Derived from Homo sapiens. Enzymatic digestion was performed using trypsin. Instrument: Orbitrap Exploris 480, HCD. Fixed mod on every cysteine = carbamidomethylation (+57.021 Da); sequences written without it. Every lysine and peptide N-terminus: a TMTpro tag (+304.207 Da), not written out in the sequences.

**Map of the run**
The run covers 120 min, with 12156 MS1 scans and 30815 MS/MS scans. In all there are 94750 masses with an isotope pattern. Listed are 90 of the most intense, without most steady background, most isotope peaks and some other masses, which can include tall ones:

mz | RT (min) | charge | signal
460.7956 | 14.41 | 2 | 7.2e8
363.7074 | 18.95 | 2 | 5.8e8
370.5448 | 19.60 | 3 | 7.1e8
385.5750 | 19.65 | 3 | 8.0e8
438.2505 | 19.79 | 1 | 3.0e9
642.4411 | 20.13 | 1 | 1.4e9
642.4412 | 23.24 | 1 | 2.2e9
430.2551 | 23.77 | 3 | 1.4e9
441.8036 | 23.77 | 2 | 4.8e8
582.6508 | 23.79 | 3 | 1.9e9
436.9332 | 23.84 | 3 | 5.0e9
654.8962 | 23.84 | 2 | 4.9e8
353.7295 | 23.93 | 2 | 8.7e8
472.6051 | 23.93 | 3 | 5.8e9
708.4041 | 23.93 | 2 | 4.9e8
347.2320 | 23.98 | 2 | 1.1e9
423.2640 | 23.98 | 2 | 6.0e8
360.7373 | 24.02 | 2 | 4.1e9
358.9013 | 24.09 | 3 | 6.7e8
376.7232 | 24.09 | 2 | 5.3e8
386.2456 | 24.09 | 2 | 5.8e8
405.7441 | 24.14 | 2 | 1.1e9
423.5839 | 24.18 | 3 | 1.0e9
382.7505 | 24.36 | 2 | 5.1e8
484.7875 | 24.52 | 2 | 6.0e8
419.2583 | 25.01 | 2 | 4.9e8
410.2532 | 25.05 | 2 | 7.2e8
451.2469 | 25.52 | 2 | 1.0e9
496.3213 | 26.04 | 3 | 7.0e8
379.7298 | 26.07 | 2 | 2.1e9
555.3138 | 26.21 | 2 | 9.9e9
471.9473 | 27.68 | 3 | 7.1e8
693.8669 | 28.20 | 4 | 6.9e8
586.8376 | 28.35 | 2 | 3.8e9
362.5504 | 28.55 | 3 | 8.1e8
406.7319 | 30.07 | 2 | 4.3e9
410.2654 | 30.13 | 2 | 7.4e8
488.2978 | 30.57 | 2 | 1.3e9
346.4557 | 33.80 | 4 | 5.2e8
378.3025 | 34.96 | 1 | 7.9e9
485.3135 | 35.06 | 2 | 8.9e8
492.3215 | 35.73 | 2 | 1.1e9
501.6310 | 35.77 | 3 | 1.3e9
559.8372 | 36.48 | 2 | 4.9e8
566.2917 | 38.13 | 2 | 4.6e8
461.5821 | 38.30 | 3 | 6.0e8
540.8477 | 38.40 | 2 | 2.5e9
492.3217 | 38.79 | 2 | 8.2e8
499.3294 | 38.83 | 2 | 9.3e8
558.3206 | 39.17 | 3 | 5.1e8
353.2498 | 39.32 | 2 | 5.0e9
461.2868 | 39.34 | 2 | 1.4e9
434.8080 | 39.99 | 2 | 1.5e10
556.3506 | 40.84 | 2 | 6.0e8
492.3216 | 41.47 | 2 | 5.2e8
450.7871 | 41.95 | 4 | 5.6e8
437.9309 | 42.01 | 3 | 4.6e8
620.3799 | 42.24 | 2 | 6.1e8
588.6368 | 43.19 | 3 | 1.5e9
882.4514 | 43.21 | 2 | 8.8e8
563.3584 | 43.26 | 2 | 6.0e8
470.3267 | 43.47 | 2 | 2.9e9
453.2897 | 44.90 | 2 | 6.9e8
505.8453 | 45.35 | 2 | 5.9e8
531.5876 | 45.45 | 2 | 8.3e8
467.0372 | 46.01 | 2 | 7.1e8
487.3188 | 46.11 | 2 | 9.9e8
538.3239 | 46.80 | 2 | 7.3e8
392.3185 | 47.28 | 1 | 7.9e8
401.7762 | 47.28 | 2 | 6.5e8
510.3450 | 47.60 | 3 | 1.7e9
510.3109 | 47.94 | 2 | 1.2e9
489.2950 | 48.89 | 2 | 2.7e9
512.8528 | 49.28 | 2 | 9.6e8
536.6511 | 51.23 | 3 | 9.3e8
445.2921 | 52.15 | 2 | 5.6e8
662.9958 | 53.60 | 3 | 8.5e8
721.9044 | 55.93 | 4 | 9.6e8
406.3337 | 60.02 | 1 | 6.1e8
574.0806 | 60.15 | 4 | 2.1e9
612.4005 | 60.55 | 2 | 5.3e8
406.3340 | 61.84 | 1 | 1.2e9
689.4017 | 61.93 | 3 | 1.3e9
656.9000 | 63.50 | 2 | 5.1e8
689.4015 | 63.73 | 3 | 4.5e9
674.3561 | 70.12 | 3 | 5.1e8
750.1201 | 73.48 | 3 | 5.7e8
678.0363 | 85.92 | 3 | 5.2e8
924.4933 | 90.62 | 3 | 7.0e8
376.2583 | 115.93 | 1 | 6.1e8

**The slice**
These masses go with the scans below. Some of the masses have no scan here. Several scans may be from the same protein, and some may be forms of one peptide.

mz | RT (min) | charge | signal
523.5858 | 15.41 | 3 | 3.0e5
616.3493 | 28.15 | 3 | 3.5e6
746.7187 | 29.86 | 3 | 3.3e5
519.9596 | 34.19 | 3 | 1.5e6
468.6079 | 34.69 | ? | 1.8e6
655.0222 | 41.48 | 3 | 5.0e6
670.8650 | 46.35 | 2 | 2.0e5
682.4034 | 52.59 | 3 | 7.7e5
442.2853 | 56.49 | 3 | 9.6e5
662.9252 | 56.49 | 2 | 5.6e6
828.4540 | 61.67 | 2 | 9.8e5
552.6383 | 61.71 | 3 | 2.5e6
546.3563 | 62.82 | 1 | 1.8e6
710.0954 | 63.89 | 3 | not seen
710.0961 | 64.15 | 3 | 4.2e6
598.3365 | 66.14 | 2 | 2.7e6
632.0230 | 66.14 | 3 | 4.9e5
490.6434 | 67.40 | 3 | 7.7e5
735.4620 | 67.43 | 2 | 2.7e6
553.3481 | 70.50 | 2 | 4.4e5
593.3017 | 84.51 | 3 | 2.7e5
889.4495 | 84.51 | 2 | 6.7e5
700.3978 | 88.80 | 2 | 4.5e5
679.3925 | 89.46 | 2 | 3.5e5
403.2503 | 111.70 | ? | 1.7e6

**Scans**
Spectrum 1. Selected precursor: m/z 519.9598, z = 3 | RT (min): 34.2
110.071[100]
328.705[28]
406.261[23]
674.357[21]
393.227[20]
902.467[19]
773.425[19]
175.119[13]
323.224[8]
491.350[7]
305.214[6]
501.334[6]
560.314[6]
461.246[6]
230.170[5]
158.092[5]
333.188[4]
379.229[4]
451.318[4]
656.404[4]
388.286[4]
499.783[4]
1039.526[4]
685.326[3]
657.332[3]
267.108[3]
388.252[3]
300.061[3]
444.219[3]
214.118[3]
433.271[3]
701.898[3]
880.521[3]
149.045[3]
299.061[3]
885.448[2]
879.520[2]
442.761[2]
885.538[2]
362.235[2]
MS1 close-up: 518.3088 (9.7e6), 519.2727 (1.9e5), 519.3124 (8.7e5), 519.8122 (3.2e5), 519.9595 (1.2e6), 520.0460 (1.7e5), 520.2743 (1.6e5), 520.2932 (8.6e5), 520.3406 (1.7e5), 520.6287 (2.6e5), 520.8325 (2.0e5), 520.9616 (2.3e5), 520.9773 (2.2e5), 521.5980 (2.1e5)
Possible identities:
1) TIHEVNVQGTR	0.99
Fragment matches: 175.119 = y1, 333.188 = y3, 461.246 = y4, 560.314 = y5, 674.357 = y6, 773.425 = y7, 902.467 = y8, 1039.526 = y9, 406.261 = b1, 656.404 = b3, 328.705 = b3^2, 393.227 = b4^2, 442.761 = b5^2, 499.783 = b6^2, 158.092 = y1-NH3, 444.219 = y4-NH3, 657.332 = y6-NH3, 885.448 = y8-NH3, 501.334 = b2-H2O, 491.350 = a2, 214.118 = int. VN, 267.108 = int. HE, 110.071 = imm. H, 305.214 = whole tag

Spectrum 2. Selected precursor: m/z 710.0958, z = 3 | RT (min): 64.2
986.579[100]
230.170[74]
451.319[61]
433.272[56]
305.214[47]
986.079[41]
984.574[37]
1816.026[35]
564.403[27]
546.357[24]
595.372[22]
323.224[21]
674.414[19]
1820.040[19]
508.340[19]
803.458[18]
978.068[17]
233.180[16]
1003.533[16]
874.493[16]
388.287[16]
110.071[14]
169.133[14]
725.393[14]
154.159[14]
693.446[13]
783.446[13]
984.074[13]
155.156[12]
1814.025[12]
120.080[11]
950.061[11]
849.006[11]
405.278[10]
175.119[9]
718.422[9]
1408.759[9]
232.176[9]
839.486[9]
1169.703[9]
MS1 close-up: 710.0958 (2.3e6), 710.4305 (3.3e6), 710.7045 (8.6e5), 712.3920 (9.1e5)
Possible identities:
1) QLQEAEKELK	0.99
Fragment matches: 451.319 = y1, 564.403 = y2, 693.446 = y3, 433.272 = b1, 546.357 = b2, 674.414 = b3, 803.458 = b4, 874.493 = b5, 1003.533 = b6, 718.422 = b7^2, 839.486 = b9^2, 783.446 = y8-NH3^2, 405.278 = a1, 305.214 = whole tag

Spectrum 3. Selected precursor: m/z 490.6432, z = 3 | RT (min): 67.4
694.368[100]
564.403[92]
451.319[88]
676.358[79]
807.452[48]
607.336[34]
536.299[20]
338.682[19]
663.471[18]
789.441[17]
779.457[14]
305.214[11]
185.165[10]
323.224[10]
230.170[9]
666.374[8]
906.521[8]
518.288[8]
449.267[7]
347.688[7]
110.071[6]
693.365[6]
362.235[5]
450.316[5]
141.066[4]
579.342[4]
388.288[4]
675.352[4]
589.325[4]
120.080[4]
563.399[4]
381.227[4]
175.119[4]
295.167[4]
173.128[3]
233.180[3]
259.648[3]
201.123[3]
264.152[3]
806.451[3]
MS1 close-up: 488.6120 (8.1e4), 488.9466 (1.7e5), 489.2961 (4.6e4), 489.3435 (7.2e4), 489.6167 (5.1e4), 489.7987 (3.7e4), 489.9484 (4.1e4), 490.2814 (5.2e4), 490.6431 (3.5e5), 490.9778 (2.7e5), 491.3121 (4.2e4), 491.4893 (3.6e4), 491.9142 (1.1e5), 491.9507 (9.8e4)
Possible identities:
1) GSSASLVLK	0.99
Fragment matches: 451.319 = y1, 564.403 = y2, 663.471 = y3, 362.235 = b1, 449.267 = b2, 536.299 = b3, 607.336 = b4, 694.368 = b5, 807.452 = b6, 906.521 = b7, 518.288 = b3-H2O, 589.325 = b4-H2O, 676.358 = b5-H2O, 789.441 = b6-H2O, 579.342 = a4, 666.374 = a5, 779.457 = a6, 173.128 = int. SL-CO, 201.123 = int. SL, 305.214 = whole tag

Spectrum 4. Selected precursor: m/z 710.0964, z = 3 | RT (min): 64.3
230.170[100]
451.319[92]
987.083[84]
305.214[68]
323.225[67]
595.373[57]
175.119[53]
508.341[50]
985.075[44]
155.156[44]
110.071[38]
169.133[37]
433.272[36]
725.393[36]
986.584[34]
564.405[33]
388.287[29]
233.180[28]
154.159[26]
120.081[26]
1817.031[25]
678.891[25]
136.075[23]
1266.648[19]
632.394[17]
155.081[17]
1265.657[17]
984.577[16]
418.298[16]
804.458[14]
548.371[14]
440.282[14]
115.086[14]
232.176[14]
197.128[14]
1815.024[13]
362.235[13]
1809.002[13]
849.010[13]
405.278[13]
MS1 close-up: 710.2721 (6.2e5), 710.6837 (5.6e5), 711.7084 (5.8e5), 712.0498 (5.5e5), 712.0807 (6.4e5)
The same precursor as scan 2 and at about the same time. The peaks in common include scan 2's b1, y1 and y2.
Possible identities:
1) QLQEAEKELK	0.90
Fragment matches: 451.319 = y1, 564.405 = y2, 433.272 = b1, 405.278 = a1, 305.214 = whole tag

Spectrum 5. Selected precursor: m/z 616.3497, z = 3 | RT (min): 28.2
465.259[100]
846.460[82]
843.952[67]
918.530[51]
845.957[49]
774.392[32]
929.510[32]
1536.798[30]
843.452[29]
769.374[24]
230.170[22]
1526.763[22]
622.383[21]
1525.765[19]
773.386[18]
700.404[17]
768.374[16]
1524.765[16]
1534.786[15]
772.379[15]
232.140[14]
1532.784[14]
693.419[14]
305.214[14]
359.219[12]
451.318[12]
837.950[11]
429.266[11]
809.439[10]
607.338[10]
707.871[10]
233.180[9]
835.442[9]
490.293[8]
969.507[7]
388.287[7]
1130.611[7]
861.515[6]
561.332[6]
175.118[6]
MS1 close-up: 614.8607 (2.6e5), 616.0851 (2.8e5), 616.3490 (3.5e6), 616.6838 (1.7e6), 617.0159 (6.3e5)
Possible identities:
1) GGAARPN(deam)GPAAGNK	0.99
Fragment matches: 451.318 = y1, 622.383 = y3, 693.419 = y4, 861.515 = y6, 918.530 = y7, 1130.611 = y9, 490.293 = b3, 561.332 = b4, 359.219 = b5^2, 929.510 = b7, 465.259 = b7^2, 700.404 = b5-NH3, 969.507 = b8-NH3, 305.214 = whole tag

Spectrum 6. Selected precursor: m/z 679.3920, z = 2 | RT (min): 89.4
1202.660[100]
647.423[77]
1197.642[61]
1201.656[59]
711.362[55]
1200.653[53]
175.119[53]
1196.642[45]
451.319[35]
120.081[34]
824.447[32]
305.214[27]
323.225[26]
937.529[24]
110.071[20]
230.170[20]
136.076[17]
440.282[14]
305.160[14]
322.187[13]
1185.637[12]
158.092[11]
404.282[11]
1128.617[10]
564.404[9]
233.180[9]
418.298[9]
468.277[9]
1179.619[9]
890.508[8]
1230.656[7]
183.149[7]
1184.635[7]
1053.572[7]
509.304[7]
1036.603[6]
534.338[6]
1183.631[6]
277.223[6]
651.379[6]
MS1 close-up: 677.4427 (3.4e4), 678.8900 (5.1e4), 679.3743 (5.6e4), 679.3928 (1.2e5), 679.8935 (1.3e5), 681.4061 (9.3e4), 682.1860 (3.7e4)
Possible identities:
1) YQDILVFR	0.99
Fragment matches: 175.119 = y1, 322.187 = y2, 534.338 = y4, 647.423 = y5, 890.508 = y7, 468.277 = b1, 711.362 = b3, 824.447 = b4, 937.529 = b5, 1036.603 = b6, 158.092 = y1-NH3, 305.160 = y2-NH3, 440.282 = a1, 120.081 = imm. F, 136.076 = imm. Y, 305.214 = whole tag

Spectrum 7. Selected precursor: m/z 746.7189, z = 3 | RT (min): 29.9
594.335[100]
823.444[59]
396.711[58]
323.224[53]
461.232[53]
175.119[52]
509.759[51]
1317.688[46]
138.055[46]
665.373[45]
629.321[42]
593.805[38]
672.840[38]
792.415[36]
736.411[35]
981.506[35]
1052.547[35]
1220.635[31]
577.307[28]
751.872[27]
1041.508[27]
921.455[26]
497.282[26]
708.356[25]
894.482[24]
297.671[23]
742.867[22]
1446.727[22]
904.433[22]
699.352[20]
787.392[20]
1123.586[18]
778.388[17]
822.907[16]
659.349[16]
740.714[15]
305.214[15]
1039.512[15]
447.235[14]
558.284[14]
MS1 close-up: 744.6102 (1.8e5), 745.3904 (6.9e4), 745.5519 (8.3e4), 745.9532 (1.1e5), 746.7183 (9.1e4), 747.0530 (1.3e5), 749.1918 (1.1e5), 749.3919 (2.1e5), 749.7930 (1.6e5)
Possible identities:
1) RSEDEPPAASASAAPPPQR	0.99
Fragment matches: 175.119 = y1, 497.282 = y4, 594.335 = y5, 297.671 = y5^2, 665.373 = y6, 736.411 = y7, 823.444 = y8, 894.482 = y9, 981.506 = y10, 1052.547 = y11, 1123.586 = y12, 1220.635 = y13, 1317.688 = y14, 659.349 = y14^2, 1446.727 = y15, 792.415 = b4, 396.711 = b4^2, 921.455 = b5, 461.232 = b5^2, 509.759 = b6^2, 558.284 = b7^2, 593.805 = b8^2, 629.321 = b9^2, 672.840 = b10^2, 708.356 = b11^2, 751.872 = b12^2, 787.392 = b13^2, 822.907 = b14^2, 577.307 = y5-NH3, 904.433 = b5-NH3, 699.352 = b11-H2O^2, 742.867 = b12-H2O^2, 778.388 = b13-H2O^2, 740.714 = p-H2O^3, 305.214 = whole tag

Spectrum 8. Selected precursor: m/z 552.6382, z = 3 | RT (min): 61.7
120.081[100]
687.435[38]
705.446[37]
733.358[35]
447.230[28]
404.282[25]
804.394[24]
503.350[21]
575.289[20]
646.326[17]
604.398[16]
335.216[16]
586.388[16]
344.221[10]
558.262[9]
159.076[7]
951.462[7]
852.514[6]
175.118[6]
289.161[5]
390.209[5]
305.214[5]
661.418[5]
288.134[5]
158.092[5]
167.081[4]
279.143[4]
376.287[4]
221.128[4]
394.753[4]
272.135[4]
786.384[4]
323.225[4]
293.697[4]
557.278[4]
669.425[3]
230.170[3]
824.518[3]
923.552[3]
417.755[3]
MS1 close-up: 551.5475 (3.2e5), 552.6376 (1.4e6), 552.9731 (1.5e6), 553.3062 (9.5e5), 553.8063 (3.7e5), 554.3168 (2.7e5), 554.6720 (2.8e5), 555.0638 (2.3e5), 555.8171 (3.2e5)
Possible identities:
1) VVTTFASAQGTGGR	0.99
Fragment matches: 175.118 = y1, 289.161 = y3, 390.209 = y4, 447.230 = y5, 575.289 = y6, 646.326 = y7, 733.358 = y8, 804.394 = y9, 951.462 = y10, 404.282 = b1, 503.350 = b2, 604.398 = b3, 705.446 = b4, 852.514 = b5, 923.552 = b6, 158.092 = y1-NH3, 272.135 = y3-NH3, 557.278 = y6-H2O, 558.262 = y6-NH3, 279.143 = y6-H2O^2, 786.384 = y9-H2O, 586.388 = b3-H2O, 687.435 = b4-H2O, 376.287 = a1, 824.518 = a5, 159.076 = int. AS, 120.081 = imm. F, 305.214 = whole tag

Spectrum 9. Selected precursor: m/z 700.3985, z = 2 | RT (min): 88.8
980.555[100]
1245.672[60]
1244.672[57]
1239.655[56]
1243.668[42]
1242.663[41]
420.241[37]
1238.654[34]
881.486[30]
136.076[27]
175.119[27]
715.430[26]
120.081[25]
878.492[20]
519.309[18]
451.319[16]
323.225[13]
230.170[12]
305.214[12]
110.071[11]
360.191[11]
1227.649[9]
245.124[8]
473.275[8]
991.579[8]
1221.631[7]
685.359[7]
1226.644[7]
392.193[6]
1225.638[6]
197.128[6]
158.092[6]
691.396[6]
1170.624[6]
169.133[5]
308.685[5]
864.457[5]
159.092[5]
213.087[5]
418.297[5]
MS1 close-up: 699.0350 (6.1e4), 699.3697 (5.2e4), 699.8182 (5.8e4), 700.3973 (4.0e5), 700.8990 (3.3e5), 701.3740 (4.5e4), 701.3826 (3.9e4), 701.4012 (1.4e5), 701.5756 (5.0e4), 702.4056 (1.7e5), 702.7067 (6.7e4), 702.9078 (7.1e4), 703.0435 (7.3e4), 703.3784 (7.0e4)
Possible identities:
1) DVPVYLFSR	0.99
Fragment matches: 175.119 = y1, 685.359 = y5, 881.486 = y7, 980.555 = y8, 420.241 = b1, 519.309 = b2, 715.430 = b4, 878.492 = b5, 991.579 = b6, 158.092 = y1-NH3, 245.124 = y2-NH3, 392.193 = y3-NH3, 864.457 = y7-NH3, 691.396 = p-H2O^2, 169.133 = int. VP-CO, 197.128 = int. VP, 360.191 = int. PVY, 473.275 = int. PVYL, 120.081 = imm. F, 136.076 = imm. Y, 305.214 = whole tag

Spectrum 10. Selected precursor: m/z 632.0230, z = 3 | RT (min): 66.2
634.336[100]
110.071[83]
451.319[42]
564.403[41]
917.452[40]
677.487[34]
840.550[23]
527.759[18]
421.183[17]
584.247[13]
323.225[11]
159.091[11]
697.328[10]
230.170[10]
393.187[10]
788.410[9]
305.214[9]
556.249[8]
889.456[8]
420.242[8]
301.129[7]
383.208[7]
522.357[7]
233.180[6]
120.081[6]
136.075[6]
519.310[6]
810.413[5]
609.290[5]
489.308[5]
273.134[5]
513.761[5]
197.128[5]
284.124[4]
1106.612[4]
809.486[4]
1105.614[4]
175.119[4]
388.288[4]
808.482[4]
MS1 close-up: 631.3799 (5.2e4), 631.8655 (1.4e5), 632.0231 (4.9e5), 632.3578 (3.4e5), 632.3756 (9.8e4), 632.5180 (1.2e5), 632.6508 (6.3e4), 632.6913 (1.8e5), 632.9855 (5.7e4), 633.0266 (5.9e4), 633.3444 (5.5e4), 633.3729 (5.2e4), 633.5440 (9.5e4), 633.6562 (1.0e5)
Possible identities:
1) DVDPGEHYILK	0.99
Fragment matches: 451.319 = y1, 564.403 = y2, 677.487 = y3, 840.550 = y4, 489.308 = y5^2, 420.242 = b1, 519.310 = b2, 634.336 = b3, 788.410 = b5, 917.452 = b6, 527.759 = b7^2, 609.290 = b8^2, 889.456 = a6, 273.134 = int. HY-CO, 284.124 = int. PGE, 301.129 = int. HY, 421.183 = int. PGEH, 584.247 = int. PGEHY, 697.328 = int. PGEHYI, 110.071 = imm. H, 136.075 = imm. Y, 305.214 = whole tag

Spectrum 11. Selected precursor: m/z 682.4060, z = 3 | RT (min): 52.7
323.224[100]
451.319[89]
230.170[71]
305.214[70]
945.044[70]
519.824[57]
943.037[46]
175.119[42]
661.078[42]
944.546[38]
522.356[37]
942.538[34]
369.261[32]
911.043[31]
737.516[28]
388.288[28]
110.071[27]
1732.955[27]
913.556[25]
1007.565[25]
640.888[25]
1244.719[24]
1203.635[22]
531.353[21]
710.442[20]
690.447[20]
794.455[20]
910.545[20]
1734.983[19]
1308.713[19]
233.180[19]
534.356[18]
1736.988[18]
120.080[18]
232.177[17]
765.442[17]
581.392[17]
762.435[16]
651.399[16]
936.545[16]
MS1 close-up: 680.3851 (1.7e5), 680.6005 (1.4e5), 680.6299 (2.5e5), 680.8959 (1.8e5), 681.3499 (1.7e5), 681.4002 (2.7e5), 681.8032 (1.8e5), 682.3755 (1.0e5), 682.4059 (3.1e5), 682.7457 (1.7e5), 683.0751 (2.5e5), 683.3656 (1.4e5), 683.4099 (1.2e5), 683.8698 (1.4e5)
Possible identities:
1) KVSDLENEAK	0.99
Fragment matches: 451.319 = y1, 522.356 = y2, 651.399 = y3, 765.442 = y4, 1007.565 = y6, 737.516 = b1, 369.261 = b1^2, 519.824 = b4^2, 640.888 = b6^2, 762.435 = b8^2, 305.214 = whole tag

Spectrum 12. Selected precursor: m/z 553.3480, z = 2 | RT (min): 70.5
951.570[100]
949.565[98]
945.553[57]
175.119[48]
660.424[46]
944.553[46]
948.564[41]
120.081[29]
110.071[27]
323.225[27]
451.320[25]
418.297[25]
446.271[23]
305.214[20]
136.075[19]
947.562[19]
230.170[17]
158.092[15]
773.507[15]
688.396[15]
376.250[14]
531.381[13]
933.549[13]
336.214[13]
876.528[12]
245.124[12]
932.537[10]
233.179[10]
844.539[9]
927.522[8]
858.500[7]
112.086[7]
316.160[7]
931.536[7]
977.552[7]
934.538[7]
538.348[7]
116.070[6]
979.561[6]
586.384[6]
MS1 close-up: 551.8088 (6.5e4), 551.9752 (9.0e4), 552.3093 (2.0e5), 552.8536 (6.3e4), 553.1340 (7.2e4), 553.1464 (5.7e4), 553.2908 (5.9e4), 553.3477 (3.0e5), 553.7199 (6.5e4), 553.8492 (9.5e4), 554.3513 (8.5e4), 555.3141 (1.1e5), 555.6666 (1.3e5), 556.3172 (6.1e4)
Possible identities:
1) LIEIASR	0.65
2) LLELASR	0.30
The sequence fits with Ile and with Leu.
Fragment matches (best match): 175.119 = y1, 446.271 = y4, 688.396 = y6, 418.297 = b1, 531.381 = b2, 660.424 = b3, 773.507 = b4, 844.539 = b5, 158.092 = y1-NH3, 245.124 = y2-NH3, 316.160 = y3-NH3, 112.086 = imm. R-NH3, 305.214 = whole tag

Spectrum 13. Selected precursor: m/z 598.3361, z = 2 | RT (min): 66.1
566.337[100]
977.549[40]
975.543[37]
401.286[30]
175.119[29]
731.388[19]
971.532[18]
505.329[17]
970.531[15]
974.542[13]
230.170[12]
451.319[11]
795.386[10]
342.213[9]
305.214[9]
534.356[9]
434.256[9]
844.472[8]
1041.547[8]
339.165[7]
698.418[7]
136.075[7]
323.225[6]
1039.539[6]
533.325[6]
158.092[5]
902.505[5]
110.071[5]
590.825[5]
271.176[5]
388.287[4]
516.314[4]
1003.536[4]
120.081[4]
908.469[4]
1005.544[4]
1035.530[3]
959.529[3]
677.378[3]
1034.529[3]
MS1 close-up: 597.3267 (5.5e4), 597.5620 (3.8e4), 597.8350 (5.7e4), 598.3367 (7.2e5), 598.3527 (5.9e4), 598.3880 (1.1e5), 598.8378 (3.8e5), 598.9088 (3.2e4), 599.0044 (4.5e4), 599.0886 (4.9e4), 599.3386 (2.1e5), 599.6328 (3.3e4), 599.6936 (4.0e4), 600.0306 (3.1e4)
Possible identities:
1) EVM(ox)DLLR	0.99
Fragment matches: 175.119 = y1, 401.286 = y3, 516.314 = y4, 434.256 = b1, 533.325 = b2, 795.386 = b4, 908.469 = b5, 158.092 = y1-NH3, 271.176 = y2-NH3, 698.418 = y6-CH4SO, 731.388 = b4-CH4SO, 844.472 = b5-CH4SO, 1003.536 = b6-H2O, 505.329 = a2, 566.337 = p-CH4SO^2, 305.214 = whole tag

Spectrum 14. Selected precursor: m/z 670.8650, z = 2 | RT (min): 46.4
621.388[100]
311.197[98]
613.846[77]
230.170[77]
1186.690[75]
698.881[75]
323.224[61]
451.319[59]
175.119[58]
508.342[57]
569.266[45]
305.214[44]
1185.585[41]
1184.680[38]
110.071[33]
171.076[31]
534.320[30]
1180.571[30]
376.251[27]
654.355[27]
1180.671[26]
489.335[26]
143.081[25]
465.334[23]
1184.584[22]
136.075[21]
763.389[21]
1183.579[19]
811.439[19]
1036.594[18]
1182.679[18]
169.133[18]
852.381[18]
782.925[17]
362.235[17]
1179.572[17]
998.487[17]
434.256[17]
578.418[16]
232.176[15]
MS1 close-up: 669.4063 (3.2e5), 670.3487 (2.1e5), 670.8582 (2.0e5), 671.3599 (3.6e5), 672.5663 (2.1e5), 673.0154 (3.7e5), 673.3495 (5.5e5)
Possible identities: none found

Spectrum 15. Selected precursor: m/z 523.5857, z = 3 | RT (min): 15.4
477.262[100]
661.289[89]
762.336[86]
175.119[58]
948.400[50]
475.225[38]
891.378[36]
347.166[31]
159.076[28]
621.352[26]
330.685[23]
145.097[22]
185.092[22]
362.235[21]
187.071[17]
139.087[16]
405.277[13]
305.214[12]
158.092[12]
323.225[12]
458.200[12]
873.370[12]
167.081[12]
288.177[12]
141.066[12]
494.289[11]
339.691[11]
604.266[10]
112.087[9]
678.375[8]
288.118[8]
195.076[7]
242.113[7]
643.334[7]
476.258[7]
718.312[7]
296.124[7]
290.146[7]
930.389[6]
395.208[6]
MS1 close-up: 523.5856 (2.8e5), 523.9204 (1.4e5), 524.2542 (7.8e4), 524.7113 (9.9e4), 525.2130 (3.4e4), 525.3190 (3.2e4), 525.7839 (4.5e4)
Possible identities: none found

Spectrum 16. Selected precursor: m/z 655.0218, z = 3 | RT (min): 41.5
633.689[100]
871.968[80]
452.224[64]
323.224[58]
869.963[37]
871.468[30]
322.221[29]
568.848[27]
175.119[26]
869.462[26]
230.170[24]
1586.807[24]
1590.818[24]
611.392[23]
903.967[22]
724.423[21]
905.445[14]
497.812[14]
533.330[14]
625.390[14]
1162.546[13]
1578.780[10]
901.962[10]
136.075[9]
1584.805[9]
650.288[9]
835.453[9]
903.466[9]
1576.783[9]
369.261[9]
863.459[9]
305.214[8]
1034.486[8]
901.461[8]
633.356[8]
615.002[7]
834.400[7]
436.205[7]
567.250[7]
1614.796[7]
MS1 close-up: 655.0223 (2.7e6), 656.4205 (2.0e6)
Possible identities:
1) KQEAAIM(ox)DYNR	0.99
Fragment matches: 175.119 = y1, 452.224 = y3, 567.250 = y4, 369.261 = b1^2, 497.812 = b3^2, 533.330 = b4^2, 568.848 = b5^2, 625.390 = b6^2, 650.288 = y5-CH4SO, 905.445 = y8-CH4SO, 1034.486 = y9-CH4SO, 1162.546 = y10-CH4SO, 633.689 = p-CH4SO^3, 136.075 = imm. Y, 305.214 = whole tag

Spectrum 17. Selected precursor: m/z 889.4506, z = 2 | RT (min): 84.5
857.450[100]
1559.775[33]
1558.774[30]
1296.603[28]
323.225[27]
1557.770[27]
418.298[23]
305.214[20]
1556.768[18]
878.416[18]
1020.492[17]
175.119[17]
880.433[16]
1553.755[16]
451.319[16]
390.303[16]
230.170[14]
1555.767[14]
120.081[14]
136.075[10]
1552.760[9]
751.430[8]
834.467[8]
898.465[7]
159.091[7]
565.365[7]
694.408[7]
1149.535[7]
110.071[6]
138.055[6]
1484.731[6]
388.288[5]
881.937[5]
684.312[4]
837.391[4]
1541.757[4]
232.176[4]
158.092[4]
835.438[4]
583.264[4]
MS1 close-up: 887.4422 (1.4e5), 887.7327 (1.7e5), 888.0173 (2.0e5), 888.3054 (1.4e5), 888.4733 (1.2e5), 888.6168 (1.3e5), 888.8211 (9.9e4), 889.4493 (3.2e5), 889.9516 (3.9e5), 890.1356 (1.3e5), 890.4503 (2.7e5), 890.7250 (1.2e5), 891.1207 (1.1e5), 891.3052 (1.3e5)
Possible identities:
1) IFEGM(ox)PVTFTCR	0.99
Fragment matches: 175.119 = y1, 583.264 = y4, 684.312 = y5, 880.433 = y7, 418.298 = b1, 565.365 = b2, 694.408 = b3, 751.430 = b4, 898.465 = b5, 158.092 = y1-NH3, 1020.492 = y9-CH4SO, 1149.535 = y10-CH4SO, 1296.603 = y11-CH4SO, 834.467 = b5-CH4SO, 390.303 = a1, 857.450 = p-CH4SO^2, 120.081 = imm. F, 305.214 = whole tag

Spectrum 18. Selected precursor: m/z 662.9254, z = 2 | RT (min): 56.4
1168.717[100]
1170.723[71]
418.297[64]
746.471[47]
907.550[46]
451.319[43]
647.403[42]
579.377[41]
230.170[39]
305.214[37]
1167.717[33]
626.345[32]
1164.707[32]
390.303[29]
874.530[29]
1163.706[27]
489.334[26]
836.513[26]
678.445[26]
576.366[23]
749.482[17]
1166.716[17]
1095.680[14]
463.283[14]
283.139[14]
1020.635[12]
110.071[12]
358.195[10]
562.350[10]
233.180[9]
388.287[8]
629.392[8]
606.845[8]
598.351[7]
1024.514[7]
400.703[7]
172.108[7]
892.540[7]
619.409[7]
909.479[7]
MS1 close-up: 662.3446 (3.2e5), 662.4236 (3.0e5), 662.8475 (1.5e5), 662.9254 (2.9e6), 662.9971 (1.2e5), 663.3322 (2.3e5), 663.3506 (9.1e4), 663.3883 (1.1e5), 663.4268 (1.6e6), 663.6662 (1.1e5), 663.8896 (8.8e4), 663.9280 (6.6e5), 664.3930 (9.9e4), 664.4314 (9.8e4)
Possible identities:
1) IASAVQK	0.98
Fragment matches: 451.319 = y1, 579.377 = y2, 678.445 = y3, 749.482 = y4, 836.513 = y5, 907.550 = y6, 418.297 = b1, 489.334 = b2, 576.366 = b3, 647.403 = b4, 746.471 = b5, 874.530 = b6, 562.350 = y2-NH3, 629.392 = b4-H2O, 390.303 = a1, 619.409 = a4, 305.214 = whole tag

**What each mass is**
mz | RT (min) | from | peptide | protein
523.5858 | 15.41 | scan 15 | unknown | -
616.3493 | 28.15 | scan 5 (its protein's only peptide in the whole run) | GGAARPN(deam)GPAAGNK | RAB5C (rests on one peptide)
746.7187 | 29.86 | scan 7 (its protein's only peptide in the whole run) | RSEDEPPAASASAAPPPQR | PAWR (rests on one peptide)
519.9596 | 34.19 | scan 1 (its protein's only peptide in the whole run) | TIHEVNVQGTR | HSD3B7 (rests on one peptide)
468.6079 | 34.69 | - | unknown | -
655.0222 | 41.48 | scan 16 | KQEAAIM(ox)DYNR | LAMC1
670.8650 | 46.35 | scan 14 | unknown | -
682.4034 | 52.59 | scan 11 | KVSDLENEAK | LAMC1
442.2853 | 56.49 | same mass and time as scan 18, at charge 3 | IASAVQK | LAMC1 (or a close relative)
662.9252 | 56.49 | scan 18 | IASAVQK | LAMC1 (or a close relative)
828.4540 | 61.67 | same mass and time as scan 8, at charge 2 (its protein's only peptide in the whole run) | VVTTFASAQGTGGR | EPB42 (rests on one peptide)
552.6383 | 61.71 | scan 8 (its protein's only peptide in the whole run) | VVTTFASAQGTGGR | EPB42 (rests on one peptide)
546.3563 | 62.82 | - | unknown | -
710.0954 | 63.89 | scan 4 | QLQEAEKELK | LAMC1
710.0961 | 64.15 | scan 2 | QLQEAEKELK | LAMC1
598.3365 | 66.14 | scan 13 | EVM(ox)DLLR | LAMC1
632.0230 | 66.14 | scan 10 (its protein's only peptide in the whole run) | DVDPGEHYILK | ARG1 (rests on one peptide)
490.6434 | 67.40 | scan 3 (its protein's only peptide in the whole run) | GSSASLVLK | SLC25A3 (rests on one peptide)
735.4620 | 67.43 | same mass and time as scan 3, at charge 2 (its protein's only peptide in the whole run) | GSSASLVLK | SLC25A3 (rests on one peptide)
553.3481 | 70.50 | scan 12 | LIEIASR (I or L uncertain) | LAMC1 (or a close relative)
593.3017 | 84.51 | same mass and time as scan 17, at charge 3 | IFEGM(ox)PVTFTCR | PALLD
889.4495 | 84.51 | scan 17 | IFEGM(ox)PVTFTCR | PALLD
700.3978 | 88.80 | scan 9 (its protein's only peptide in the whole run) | DVPVYLFSR | PGM2L1 (rests on one peptide)
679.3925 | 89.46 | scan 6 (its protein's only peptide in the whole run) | YQDILVFR | SRM (rests on one peptide)
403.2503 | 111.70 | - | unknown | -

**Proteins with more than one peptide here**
- Scans 2, 4, 11, 12, 13, 16 and 18: 6 peptides of Laminin subunit gamma-1 (LAMC1, P11047). These scans cover residues 1081-1087, 1144-1150, 1432-1438, 1467-1476 and 1557-1577 of its 1609 residues. 2 of the peptides could also come from a close relative.